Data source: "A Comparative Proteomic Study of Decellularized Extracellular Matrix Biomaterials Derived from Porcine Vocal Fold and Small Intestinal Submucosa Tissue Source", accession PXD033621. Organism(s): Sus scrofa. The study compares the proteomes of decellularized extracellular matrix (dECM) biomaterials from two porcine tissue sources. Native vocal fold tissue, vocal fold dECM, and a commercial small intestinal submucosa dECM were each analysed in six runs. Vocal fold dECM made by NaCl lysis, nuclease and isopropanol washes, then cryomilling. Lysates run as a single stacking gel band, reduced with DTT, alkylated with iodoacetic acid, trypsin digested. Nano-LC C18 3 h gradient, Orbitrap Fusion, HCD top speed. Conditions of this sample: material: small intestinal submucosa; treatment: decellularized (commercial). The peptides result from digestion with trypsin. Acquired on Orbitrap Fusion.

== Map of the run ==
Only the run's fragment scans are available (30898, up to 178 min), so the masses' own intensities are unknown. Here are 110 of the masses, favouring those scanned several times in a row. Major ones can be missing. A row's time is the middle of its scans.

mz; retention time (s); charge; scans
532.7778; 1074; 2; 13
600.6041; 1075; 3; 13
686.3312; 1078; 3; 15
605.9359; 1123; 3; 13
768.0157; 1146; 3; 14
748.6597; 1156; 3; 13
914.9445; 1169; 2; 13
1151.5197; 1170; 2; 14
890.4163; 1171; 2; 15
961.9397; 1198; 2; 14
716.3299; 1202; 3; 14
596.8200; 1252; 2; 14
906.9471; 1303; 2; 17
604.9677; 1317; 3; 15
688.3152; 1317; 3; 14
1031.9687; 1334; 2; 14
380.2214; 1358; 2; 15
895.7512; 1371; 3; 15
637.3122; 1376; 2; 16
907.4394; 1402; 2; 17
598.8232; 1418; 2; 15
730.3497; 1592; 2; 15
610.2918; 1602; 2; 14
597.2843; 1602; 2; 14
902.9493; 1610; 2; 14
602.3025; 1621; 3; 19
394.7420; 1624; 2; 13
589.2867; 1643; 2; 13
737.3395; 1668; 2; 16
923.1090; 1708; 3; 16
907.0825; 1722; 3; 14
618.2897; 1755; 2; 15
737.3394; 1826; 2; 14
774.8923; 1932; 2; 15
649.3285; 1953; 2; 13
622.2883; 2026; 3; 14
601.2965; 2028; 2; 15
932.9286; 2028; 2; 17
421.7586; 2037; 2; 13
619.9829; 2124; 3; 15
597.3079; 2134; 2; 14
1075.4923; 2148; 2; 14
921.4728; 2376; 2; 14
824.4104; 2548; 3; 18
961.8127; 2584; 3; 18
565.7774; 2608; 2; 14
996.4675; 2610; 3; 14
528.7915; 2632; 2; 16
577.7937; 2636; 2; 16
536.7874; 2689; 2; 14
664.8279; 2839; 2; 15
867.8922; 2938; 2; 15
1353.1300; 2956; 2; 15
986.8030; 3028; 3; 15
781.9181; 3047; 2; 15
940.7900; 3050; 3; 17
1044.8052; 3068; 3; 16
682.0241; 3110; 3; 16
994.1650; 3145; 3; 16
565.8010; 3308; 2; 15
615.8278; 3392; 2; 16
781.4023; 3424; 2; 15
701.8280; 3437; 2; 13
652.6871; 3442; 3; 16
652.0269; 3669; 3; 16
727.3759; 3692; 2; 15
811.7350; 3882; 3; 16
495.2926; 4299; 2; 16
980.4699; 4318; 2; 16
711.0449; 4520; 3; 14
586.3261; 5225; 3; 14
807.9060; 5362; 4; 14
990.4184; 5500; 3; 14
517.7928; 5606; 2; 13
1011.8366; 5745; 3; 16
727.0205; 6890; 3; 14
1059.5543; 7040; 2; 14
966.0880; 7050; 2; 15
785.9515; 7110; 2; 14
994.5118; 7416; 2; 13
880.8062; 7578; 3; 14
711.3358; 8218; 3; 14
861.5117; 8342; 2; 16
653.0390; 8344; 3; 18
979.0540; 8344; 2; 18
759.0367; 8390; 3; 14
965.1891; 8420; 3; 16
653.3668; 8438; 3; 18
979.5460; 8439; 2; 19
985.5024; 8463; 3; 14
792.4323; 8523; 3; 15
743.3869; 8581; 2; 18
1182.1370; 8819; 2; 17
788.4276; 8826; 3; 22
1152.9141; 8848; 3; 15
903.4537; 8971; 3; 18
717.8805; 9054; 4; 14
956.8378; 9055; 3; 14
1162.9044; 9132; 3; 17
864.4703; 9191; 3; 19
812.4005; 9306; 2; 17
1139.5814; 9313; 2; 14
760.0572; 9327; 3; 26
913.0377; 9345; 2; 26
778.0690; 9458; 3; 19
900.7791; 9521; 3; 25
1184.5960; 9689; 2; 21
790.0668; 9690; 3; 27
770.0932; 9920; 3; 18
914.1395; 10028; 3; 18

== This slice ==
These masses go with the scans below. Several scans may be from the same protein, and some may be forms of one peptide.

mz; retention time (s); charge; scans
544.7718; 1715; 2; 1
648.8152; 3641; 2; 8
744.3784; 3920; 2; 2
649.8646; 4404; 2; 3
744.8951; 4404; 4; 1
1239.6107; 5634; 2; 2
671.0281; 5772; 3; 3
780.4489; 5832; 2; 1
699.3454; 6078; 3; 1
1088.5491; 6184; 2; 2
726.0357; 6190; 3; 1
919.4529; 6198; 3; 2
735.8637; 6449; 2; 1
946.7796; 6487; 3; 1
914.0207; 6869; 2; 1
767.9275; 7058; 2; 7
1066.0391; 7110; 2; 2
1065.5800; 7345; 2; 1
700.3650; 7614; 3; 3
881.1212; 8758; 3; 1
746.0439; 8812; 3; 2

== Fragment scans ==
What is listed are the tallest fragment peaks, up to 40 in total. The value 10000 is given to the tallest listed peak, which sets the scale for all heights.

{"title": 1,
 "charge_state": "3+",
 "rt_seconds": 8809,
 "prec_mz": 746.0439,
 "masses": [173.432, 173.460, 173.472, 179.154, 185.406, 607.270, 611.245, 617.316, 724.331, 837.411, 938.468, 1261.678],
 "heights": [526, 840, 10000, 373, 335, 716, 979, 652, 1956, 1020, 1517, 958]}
Best candidate: DYTNLPEAAPLLTILDM[+31.9898]SAR (35%)
Explained peaks: b5+ (607.270) | y5+ (611.245) | y6+ (724.331) | y7+ (837.411) | y8+ (938.468) | y11+ (1261.678)

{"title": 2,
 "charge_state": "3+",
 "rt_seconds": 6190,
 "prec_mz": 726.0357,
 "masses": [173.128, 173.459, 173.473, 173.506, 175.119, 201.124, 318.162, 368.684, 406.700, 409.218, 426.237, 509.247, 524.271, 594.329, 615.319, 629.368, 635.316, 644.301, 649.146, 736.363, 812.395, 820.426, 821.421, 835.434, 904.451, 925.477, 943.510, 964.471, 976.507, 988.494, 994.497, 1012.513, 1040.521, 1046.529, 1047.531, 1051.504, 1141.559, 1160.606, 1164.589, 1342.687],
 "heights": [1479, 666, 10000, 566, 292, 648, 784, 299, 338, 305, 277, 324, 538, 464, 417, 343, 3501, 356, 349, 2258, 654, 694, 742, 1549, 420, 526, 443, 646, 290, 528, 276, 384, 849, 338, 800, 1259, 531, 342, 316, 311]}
Best candidate: TVPAPTNLW[+31.9898]ISEVTPESFR (85%)
Explained peaks: a2+ (173.128) | y1+ (175.119) | b2+ (201.124) | y5++ (318.162) | y6++ (368.684) | y3+ (409.218) | int. PTNL (426.237) | int. PAPTNL (594.329) | y5+ (635.316) | int. PTNLW[+31.9898] (644.301) | y6+ (736.363) | y7+ (835.434) | y15++ (904.451) | y8+ (964.471) | y17++ (988.494) | b9-H2O+ (994.497) | b9+ (1012.513) | y9+ (1051.504) | y10+ (1164.589)

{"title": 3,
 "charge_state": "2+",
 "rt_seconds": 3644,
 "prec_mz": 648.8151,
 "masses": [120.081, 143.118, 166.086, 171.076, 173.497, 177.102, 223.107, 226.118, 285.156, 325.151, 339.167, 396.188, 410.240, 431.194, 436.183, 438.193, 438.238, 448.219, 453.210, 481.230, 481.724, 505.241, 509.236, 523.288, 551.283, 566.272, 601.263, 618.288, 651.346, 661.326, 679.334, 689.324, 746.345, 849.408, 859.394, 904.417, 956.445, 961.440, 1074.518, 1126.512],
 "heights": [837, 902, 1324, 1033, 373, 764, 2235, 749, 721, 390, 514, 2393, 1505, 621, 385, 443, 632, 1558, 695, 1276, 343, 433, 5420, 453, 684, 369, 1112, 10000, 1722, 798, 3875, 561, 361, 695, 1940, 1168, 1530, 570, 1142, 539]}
Best candidate: GLP[+15.9949]GPP[+15.9949]GP[+15.9949]QGESR (60%)
Explained peaks: a2+ (143.118) | a5+ (410.240) | y4-NH3+ (431.194) | b5+ (438.238) | y4+ (448.219) | a6+ (523.288) | b6+ (551.283) | y6+ (689.324) | y7+ (746.345) | b9+ (849.408) | y8+ (859.394) | y9+ (956.445) | y11+ (1126.512)

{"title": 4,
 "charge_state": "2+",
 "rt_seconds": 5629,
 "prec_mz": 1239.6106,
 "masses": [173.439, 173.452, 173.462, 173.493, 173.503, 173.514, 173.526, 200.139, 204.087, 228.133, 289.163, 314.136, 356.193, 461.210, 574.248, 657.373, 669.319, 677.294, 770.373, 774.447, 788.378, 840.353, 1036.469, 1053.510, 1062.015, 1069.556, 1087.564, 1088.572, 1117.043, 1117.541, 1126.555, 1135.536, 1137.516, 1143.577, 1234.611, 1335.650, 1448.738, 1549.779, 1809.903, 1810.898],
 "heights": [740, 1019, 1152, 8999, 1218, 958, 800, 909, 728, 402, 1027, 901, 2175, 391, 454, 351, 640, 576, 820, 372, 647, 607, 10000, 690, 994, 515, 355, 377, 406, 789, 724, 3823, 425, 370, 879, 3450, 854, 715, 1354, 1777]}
Best candidate: NLQPDTPYTITVVPVYSEGDGGR (99%)
Explained peaks: a2+ (200.139) | b2+ (228.133) | y3+ (289.163) | int. PDT (314.136) | b3+ (356.193) | y5+ (461.210) | int. PDTPY (574.248) | b6+ (669.319) | y7+ (677.294) | y8+ (840.353) | y10+ (1036.469) | y20-NH3++ (1053.510) | y20++ (1062.015) | y21-H2O++ (1117.043) | y11-H2O+ (1117.541) | b10-NH3+ (1126.555) | y11+ (1135.536) | b10+ (1143.577) | y12+ (1234.611) | y13+ (1335.650) | y14+ (1448.738) | y15+ (1549.779) | y17+ (1809.903) | y17+ isotope (1810.898)

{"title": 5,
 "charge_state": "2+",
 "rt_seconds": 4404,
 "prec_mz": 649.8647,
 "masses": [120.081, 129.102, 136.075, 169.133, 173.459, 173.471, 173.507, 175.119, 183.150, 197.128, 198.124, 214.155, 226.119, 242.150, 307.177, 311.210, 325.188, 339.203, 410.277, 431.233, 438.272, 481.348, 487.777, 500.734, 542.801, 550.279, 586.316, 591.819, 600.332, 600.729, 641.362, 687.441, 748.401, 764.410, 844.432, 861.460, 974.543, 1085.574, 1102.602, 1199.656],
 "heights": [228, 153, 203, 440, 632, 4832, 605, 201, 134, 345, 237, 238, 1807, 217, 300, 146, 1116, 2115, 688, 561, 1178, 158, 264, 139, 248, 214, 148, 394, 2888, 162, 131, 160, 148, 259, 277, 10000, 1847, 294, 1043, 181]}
Best candidate: VPQLPITNFNR (99%)
Explained peaks: immonium F (120.081) | a2+ (169.133) | y1+ (175.119) | b2+ (197.128) | int. PQ-CO (198.124) | int. QL-CO (214.155) | int. PQ (226.119) | int. QL (242.150) | b3-H2O+ (307.177) | b3+ (325.188) | int. PQL (339.203) | a4+ (410.277) | y7++ (431.233) | b4+ (438.272) | y8++ (487.777) | y9-H2O++ (542.801) | y4+ (550.279) | y10-NH3++ (591.819) | y10++ (600.332) | y6+ (764.410) | y7-NH3+ (844.432) | y7+ (861.460) | y8+ (974.543) | y9-NH3+ (1085.574) | y9+ (1102.602) | y10+ (1199.656)

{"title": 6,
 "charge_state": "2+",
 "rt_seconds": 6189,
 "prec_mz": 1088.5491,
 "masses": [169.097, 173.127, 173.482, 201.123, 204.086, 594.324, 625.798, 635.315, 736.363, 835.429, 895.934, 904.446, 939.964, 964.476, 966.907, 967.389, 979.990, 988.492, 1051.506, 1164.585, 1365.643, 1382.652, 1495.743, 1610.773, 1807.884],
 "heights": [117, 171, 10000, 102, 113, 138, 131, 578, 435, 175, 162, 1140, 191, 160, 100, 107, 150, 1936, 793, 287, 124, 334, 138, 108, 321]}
The same neutral mass as scan 2, at another charge and at about the same time. The peaks in common include scan 2's y5+, y6+, y7+, y8+, y9+, y10+, y15++ and y17++.
Best candidate: TVPAPTNLW[+31.9898]ISEVTPESFR (90%)
Explained peaks: a2+ (173.127) | b2+ (201.123) | int. PAPTNL (594.324) | y5+ (635.315) | y6+ (736.363) | y7+ (835.429) | y15-NH3++ (895.934) | y15++ (904.446) | y16++ (939.964) | y8+ (964.476) | y17++ (988.492) | y9+ (1051.506) | y10+ (1164.585) | y11-NH3+ (1365.643) | y11+ (1382.652) | y12+ (1495.743) | y15+ (1807.884)

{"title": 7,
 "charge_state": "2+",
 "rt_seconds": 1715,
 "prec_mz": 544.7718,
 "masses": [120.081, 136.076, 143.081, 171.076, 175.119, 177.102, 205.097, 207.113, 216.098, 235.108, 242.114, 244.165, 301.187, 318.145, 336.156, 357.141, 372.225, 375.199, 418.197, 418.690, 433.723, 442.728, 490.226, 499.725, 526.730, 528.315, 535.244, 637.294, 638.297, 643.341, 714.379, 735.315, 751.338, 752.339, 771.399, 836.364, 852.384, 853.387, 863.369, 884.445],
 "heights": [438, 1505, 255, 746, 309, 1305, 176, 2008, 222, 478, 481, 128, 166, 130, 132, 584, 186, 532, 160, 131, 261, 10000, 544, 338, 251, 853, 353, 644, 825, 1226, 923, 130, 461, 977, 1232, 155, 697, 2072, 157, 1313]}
Best candidate: none found

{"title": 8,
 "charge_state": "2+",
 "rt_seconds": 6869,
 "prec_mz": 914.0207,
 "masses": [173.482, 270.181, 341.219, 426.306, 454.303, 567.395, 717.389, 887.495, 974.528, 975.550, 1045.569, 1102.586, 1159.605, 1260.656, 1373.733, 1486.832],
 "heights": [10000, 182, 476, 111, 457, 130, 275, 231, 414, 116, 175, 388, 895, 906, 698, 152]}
Best candidate: GLVAIITGGASGLGLATAER (99%)
Explained peaks: b3+ (270.181) | b4+ (341.219) | a5+ (426.306) | b5+ (454.303) | y7+ (717.389) | y9+ (887.495) | y10+ (974.528) | y11+ (1045.569) | y12+ (1102.586) | y13+ (1159.605) | y14+ (1260.656) | y15+ (1373.733) | y16+ (1486.832)

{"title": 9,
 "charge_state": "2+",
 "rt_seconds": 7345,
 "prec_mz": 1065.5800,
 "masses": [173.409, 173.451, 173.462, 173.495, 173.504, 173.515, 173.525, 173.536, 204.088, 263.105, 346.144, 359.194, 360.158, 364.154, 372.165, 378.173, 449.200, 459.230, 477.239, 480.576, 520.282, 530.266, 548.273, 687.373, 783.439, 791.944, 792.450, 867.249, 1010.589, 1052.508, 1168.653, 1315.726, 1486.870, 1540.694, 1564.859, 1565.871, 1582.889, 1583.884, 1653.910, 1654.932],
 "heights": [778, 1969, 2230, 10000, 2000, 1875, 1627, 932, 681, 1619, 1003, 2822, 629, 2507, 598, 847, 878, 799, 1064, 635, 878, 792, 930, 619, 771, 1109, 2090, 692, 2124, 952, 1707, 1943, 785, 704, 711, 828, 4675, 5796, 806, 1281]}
Best candidate: VM[+31.9898]TIAPGLFGTPLLNTLPDK (40%)
Explained peaks: b2+ (263.105) | b3-H2O+ (346.144) | y3+ (359.194) | b3+ (364.154) | b4-H2O+ (459.230) | b4+ (477.239) | a5+ (520.282) | b5-H2O+ (530.266) | b5+ (548.273) | y6+ (687.373) | y7-NH3+ (783.439) | y15++ (791.944) | y15++ isotope (792.450) | y9+ (1010.589) | y11+ (1168.653) | y12+ (1315.726) | y15-H2O+ (1564.859) | y15-NH3+ (1565.871) | y15+ (1582.889) | y15+ isotope (1583.884) | y16+ (1653.910)

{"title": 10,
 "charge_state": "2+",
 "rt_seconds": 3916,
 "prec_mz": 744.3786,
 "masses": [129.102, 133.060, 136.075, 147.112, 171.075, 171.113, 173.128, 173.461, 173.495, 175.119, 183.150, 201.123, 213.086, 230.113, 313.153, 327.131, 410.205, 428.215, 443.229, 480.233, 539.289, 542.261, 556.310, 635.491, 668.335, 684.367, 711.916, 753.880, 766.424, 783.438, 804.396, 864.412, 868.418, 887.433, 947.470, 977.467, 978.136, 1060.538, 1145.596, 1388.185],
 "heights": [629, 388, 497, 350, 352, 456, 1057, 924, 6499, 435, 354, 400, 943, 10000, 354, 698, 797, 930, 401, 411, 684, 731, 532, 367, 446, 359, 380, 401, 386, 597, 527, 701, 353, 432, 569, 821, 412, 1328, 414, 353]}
Best candidate: GVATNIQVYNPTPN (99%)
Explained peaks: a2+ (129.102) | y1+ (133.060) | immonium Y (136.075) | int. VA (171.113) | y2-NH3+ (213.086) | y2+ (230.113) | y3-H2O+ (313.153) | y4-H2O+ (410.205) | y4+ (428.215) | b5+ (443.229) | b6-NH3+ (539.289) | y5+ (542.261) | b6+ (556.310) | b7+ (684.367) | b8-NH3+ (766.424) | b8+ (783.438) | y7+ (804.396) | b10+ (1060.538)

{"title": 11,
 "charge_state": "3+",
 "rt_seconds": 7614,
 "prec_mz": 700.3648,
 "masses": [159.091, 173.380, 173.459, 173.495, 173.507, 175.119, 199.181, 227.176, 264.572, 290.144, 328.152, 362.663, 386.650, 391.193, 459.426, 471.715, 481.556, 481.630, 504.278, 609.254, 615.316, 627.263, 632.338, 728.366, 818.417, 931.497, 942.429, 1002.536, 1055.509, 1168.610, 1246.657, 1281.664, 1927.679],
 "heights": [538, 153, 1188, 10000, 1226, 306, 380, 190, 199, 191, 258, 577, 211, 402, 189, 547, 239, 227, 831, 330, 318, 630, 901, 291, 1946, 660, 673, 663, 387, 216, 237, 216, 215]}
Best candidate: LLPETPSDPFAIWQITDR (99%)
Explained peaks: immonium W (159.091) | y1+ (175.119) | a2+ (199.181) | b2+ (227.176) | y2+ (290.144) | int. PET (328.152) | y3+ (391.193) | y4+ (504.278) | y5-NH3+ (615.316) | int. PETPSD (627.263) | y5+ (632.338) | y6+ (818.417) | y7+ (931.497) | y8+ (1002.536) | y10+ (1246.657) | b12+ (1281.664)

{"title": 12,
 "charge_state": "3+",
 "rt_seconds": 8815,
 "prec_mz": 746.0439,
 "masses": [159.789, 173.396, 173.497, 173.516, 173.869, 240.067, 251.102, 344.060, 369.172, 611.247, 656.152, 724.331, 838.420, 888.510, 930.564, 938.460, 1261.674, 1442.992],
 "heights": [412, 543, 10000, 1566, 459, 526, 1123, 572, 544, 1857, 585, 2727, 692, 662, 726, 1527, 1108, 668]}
Best candidate: DYTNLPEAAPLLTILDM[+31.9898]SAR (35%)
Explained peaks: a2+ (251.102) | y5+ (611.247) | y6+ (724.331) | y8+ (938.460) | y11+ (1261.674)

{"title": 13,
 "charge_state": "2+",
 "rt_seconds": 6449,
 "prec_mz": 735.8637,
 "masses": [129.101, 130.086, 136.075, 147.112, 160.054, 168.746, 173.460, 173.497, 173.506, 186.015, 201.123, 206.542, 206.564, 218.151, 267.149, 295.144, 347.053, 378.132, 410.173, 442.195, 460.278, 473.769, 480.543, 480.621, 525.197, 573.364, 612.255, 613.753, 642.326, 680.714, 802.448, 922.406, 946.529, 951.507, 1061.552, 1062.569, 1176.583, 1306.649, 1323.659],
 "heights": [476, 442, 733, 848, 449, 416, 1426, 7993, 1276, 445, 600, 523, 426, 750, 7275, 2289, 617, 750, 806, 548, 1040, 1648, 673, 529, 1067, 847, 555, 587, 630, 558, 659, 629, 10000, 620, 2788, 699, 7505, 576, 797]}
Best candidate: FFDDP[+15.9949]M[+15.9949]LLELAK (75%)
Explained peaks: y1-H2O+ (129.101) | y1-NH3+ (130.086) | y1+ (147.112) | y2-NH3+ (201.123) | y2+ (218.151) | a2+ (267.149) | b2+ (295.144) | int. FDD (378.132) | b3+ (410.173) | y4+ (460.278) | y8++ (473.769) | b4+ (525.197) | y5+ (573.364) | y8+ (946.529) | y9+ (1061.552) | y10+ (1176.583) | y11-NH3+ (1306.649) | y11+ (1323.659)

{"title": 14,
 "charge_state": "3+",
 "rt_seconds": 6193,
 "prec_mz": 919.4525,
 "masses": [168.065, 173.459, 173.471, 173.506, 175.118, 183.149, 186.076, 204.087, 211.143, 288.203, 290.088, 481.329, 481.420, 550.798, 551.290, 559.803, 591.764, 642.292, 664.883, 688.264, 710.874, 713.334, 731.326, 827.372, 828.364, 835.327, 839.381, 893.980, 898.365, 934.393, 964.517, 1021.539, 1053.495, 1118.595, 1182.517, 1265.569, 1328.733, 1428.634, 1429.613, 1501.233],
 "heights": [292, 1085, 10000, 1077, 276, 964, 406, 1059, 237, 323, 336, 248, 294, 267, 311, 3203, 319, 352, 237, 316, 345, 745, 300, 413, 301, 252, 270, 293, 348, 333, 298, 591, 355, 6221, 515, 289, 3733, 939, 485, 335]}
Best candidate: LFYAM[+15.9949]AGGPEEM[+15.9949]VPIPGNTNYAILR (90%)
Explained peaks: y1+ (175.118) | int. PI-CO (183.149) | int. PI (211.143) | y2+ (288.203) | y10-H2O++ (550.798) | y10-NH3++ (551.290) | y10++ (559.803) | b5+ (642.292) | y12++ (664.883) | b6+ (713.334) | b8+ (827.372) | y8+ (964.517) | y9+ (1021.539) | y10+ (1118.595) | b11+ (1182.517) | y12+ (1328.733) | b13+ (1428.634)

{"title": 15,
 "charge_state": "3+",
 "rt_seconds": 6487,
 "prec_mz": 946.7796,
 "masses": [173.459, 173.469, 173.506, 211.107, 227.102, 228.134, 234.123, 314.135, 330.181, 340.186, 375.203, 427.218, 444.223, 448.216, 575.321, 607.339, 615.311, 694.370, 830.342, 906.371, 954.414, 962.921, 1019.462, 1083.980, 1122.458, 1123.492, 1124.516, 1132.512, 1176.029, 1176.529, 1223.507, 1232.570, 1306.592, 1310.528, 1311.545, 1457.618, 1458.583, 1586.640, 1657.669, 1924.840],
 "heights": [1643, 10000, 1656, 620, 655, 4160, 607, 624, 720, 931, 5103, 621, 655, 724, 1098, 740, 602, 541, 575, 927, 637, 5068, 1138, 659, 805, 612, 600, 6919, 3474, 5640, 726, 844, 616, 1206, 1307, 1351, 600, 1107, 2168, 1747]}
Best candidate: LNFLSPELPAVAEFSTSETM[+31.9898]GHSADR (85%)
Explained peaks: b2-NH3+ (211.107) | int. PE (227.102) | b2+ (228.134) | int. SPE (314.135) | int. PEL (340.186) | b3+ (375.203) | int. LSPE (427.218) | y4+ (448.216) | b5+ (575.321) | int. PAVAEF (615.311) | y8+ (906.371) | y18-NH3++ (954.414) | y18++ (962.921) | y19++ (1019.462) | y20++ (1083.980) | y10+ (1122.458) | y21-H2O++ (1123.492) | y21++ (1132.512) | y22++ (1176.029) | y22++ isotope (1176.529) | y11+ (1223.507) | y23++ (1232.570) | y12+ (1310.528) | y14+ (1586.640) | y15+ (1657.669) | y18+ (1924.840)

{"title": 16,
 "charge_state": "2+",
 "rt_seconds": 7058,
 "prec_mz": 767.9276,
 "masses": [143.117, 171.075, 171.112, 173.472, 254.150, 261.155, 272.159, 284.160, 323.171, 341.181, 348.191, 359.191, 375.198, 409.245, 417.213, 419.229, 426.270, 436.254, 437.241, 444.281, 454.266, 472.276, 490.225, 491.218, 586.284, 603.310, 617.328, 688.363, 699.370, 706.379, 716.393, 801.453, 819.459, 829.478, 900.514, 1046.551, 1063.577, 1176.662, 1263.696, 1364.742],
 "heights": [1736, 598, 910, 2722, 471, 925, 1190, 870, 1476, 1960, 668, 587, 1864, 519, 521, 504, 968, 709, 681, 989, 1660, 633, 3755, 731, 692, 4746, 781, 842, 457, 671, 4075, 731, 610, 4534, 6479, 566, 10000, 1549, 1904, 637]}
Best candidate: EKTLPFQSLESKK (65%)
Explained peaks: b3-H2O+ (341.181) | b3+ (359.191) | a4+ (444.281) | b4-H2O+ (454.266) | b4+ (472.276) | b6-NH3+ (699.370) | b6+ (716.393) | y7-H2O+ (801.453) | y7+ (819.459) | y9-NH3+ (1046.551) | y9+ (1063.577) | y10+ (1176.662)

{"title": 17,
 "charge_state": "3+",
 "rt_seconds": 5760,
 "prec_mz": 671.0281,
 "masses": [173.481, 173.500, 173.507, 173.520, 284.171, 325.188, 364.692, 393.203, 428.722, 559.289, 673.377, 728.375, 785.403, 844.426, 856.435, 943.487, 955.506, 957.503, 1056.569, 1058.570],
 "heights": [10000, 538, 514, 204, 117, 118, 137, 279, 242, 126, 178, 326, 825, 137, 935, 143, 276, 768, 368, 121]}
Best candidate: IPNIYAIGDVVAGP[+15.9949]M[+15.9949]LAHK (35%)
Explained peaks: y2+ (284.171) | b3+ (325.188) | y6++ (364.692) | y7++ (393.203) | y8++ (428.722) | int. PNIYA (559.289) | y6+ (728.375) | y7+ (785.403) | y8+ (856.435) | y9+ (955.506) | b9+ (957.503) | b10+ (1056.569)

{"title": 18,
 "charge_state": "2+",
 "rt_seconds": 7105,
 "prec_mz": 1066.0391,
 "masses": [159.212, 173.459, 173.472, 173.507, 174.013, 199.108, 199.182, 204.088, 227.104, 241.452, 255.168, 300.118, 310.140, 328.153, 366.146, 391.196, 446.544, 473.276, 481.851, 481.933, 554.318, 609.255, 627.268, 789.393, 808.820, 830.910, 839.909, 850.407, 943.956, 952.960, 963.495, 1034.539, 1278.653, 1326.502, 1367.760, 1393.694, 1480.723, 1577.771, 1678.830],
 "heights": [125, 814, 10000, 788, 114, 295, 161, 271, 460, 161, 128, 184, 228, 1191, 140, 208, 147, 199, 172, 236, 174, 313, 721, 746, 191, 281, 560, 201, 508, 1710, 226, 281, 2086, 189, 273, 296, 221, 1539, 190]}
Against scan 11, the neutral mass is about 31.99 Da heavier. Recurring here: that scan's y3+. Shifted by that mass: scan 11's y6+ to 850.407, y7+ to 963.495, y8+ to 1034.539, y10+ to 1278.653.
Best candidate: LLPETPSDPFAIW[+31.9898]QITDR (85%)
Explained peaks: a2+ (199.182) | int. PET-H2O (310.140) | int. PET (328.153) | y3+ (391.196) | b5+ (554.318) | int. PETPSD (627.268) | y13++ (789.393) | y14-H2O++ (830.910) | y14++ (839.909) | y6+ (850.407) | y16-H2O++ (943.956) | y16++ (952.960) | y7+ (963.495) | y8+ (1034.539) | y10+ (1278.653) | y11+ (1393.694) | y12+ (1480.723) | y13+ (1577.771) | y14+ (1678.830)

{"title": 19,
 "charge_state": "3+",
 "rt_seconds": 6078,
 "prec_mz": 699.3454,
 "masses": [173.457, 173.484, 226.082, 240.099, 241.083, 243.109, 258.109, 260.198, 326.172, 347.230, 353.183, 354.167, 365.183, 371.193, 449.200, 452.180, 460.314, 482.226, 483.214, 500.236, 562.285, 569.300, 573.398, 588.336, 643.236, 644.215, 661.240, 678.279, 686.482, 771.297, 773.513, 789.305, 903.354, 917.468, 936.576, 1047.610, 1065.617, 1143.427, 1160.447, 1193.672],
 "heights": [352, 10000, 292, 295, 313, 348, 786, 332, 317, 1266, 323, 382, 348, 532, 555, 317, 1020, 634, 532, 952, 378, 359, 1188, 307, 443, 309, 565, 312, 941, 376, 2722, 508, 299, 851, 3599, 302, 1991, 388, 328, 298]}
Best candidate: QEIEC[+58.0055]QNQEYSLLLSIK (99%)
Explained peaks: b2-H2O+ (240.099) | b2-NH3+ (241.083) | int. QN (243.109) | b2+ (258.109) | y2+ (260.198) | y3+ (347.230) | b3-H2O+ (353.183) | b3-NH3+ (354.167) | b3+ (371.193) | y4+ (460.314) | b4-H2O+ (482.226) | b4-NH3+ (483.214) | b4+ (500.236) | y5+ (573.398) | y10-H2O++ (588.336) | b5-H2O+ (643.236) | y6+ (686.482) | b6-H2O+ (771.297) | y7+ (773.513) | b6+ (789.305) | b7+ (903.354) | y8+ (936.576) | y9-H2O+ (1047.610) | y9+ (1065.617) | b9-NH3+ (1143.427) | b9+ (1160.447) | y10+ (1193.672)

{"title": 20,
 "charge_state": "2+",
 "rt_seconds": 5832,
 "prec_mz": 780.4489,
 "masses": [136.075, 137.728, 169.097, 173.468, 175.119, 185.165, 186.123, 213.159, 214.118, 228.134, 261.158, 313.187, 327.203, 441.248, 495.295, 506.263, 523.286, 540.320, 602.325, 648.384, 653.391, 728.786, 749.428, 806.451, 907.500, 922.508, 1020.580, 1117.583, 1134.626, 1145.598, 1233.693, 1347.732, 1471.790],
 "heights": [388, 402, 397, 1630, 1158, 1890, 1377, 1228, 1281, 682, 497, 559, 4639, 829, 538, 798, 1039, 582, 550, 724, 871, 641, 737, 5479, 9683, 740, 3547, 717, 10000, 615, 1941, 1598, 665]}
Best candidate: VLNVNLTGTFNVIR (99%)
Explained peaks: y1+ (175.119) | a2+ (185.165) | int. NV-CO (186.123) | b2+ (213.159) | int. NV (214.118) | int. LN (228.134) | b3+ (327.203) | int. LNVN (441.248) | b5-NH3+ (523.286) | b5+ (540.320) | y5+ (648.384) | b6+ (653.391) | y6+ (749.428) | y7+ (806.451) | y8+ (907.500) | y9+ (1020.580) | y10-NH3+ (1117.583) | y10+ (1134.626) | y11+ (1233.693) | y12+ (1347.732)

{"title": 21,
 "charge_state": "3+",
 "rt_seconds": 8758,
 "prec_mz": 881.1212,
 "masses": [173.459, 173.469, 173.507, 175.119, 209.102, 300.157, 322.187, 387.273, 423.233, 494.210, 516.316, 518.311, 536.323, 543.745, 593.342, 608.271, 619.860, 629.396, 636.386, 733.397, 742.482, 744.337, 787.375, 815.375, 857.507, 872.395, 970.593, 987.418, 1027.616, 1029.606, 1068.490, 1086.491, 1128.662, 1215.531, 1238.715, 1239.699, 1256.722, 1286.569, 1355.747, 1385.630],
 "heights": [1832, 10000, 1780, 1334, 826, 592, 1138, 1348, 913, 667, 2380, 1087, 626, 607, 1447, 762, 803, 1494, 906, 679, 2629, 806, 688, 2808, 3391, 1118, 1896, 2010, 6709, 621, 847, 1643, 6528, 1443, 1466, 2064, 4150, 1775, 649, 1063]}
Best candidate: AHITLGC[+47.9847]AGDVEAVQTGLDLLEIVR (90%)
Explained peaks: y1+ (175.119) | b2+ (209.102) | int. VEA (300.157) | b3+ (322.187) | y3+ (387.273) | b4+ (423.233) | b10++ (494.210) | y4+ (516.316) | b5-H2O+ (518.311) | b5+ (536.323) | b11++ (543.745) | b6+ (593.342) | b12++ (608.271) | y11-H2O++ (619.860) | y5+ (629.396) | y6+ (742.482) | b7+ (744.337) | a8+ (787.375) | b8+ (815.375) | y7+ (857.507) | b9+ (872.395) | y8+ (970.593) | b10+ (987.418) | y9+ (1027.616) | b11-H2O+ (1068.490) | b11+ (1086.491) | y10+ (1128.662) | b12+ (1215.531) | y11-H2O+ (1238.715) | y11-NH3+ (1239.699) | y11+ (1256.722) | b13+ (1286.569) | b14+ (1385.630)

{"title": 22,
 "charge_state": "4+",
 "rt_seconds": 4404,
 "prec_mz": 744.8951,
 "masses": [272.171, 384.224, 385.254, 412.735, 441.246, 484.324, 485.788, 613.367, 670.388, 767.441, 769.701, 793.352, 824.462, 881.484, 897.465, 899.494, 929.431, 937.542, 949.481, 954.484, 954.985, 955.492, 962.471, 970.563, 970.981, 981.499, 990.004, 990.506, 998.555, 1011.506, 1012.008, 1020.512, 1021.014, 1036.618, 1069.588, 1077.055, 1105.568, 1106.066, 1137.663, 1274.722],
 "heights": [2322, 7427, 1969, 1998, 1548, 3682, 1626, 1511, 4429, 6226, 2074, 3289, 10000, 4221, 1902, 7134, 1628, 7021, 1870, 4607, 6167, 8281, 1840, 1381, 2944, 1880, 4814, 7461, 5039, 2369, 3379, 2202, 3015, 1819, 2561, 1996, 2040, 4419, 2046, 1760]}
Best candidate: LGTIRPSSSVANM[+31.9898]NEIHTVLGPGEVLPR (85%)
Explained peaks: y2+ (272.171) | y7++ (384.224) | y3+ (385.254) | y8++ (412.735) | b9-H2O++ (441.246) | y4+ (484.324) | y5+ (613.367) | y6+ (670.388) | y7+ (767.441) | y8+ (824.462) | b9-H2O+ (881.484) | y16++ (897.465) | b9+ (899.494) | y9+ (937.542) | y17++ (954.484) | y17++ isotope (954.985) | y17++ 2nd isotope (955.492) | b18-NH3++ (962.471) | a10+ (970.563) | b18++ (970.981) | y18-NH3++ (981.499) | y18++ (990.004) | y18++ isotope (990.506) | b10+ (998.555) | b19-H2O++ (1011.506) | b19-NH3++ (1012.008) | b19++ (1020.512) | b19++ isotope (1021.014) | y10+ (1036.618) | b20++ (1077.055) | b21++ (1105.568) | b21++ isotope (1106.066) | y11+ (1137.663) | y12+ (1274.722)

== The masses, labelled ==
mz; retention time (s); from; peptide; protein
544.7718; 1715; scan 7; not assigned; -
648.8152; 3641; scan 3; GLP[+15.9949]GPP[+15.9949]GP[+15.9949]QGESR (uncertain); COL12A1, if the peptide is right
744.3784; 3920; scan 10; GVATNIQVYNPTPN; COL12A1
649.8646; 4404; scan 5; VPQLPITNFNR; FLNC
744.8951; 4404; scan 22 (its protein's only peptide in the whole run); LGTIRPSSSVANM[+31.9898]NEIHTVLGPGEVLPR; Tubulointerstitial nephritis antigen-like isoform 1 (A0A480Z722) (rests on one peptide)
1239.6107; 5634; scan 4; NLQPDTPYTITVVPVYSEGDGGR; COL12A1
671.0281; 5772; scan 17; IPNIYAIGDVVAGP[+15.9949]M[+15.9949]LAHK (only a guess); DLD, if the peptide is right
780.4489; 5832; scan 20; VLNVNLTGTFNVIR; HSD17B10
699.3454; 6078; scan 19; QEIEC[+58.0055]QNQEYSLLLSIK; KRT9 of Homo sapiens (or a close relative), a contaminant
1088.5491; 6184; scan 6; TVPAPTNLW[+31.9898]ISEVTPESFR; COL12A1
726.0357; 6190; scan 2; TVPAPTNLW[+31.9898]ISEVTPESFR; COL12A1
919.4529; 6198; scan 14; LFYAM[+15.9949]AGGPEEM[+15.9949]VPIPGNTNYAILR; COL12A1
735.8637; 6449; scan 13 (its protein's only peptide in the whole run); FFDDP[+15.9949]M[+15.9949]LLELAK (uncertain); 116 kDa U5 small nuclear ribonucleoprotein component (A0A8D0UQA7), if the peptide is right (rests on one peptide)
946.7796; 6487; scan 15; LNFLSPELPAVAEFSTSETM[+31.9898]GHSADR; HADHB
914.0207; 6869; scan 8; GLVAIITGGASGLGLATAER; HSD17B10
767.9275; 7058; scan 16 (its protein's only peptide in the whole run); EKTLPFQSLESKK (uncertain); Family with sequence similarity 111 member B (A0A4X1VIN6), if the peptide is right (rests on one peptide)
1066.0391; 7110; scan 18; LLPETPSDPFAIW[+31.9898]QITDR; COL12A1
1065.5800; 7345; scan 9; VM[+31.9898]TIAPGLFGTPLLNTLPDK (only a guess); HSD17B10, if the peptide is right
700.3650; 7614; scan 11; LLPETPSDPFAIWQITDR; COL12A1
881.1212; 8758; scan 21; AHITLGC[+47.9847]AGDVEAVQTGLDLLEIVR; CNP
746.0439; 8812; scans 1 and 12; DYTNLPEAAPLLTILDM[+31.9898]SAR (only a guess); NXN, if the peptide is right

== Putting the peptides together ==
- Scans 2, 4, 6, 10, 11, 14 and 18: 5 peptides of Collagen alpha-1(XII) chain (COL12A1, A0A8D1QHX8). These scans cover residues 1655-1673, 1879-1926, 1937-1950 and 2587-2604 of its 3065 residues. Scan 3 may belong here too.
- Scans 8 and 20: 2 peptides of 3-hydroxyacyl-CoA dehydrogenase type-2 (HSD17B10, A0A8D1WB63). These scans cover residues 42-61 and 149-162 of its 293 residues. Scan 9 may belong here too.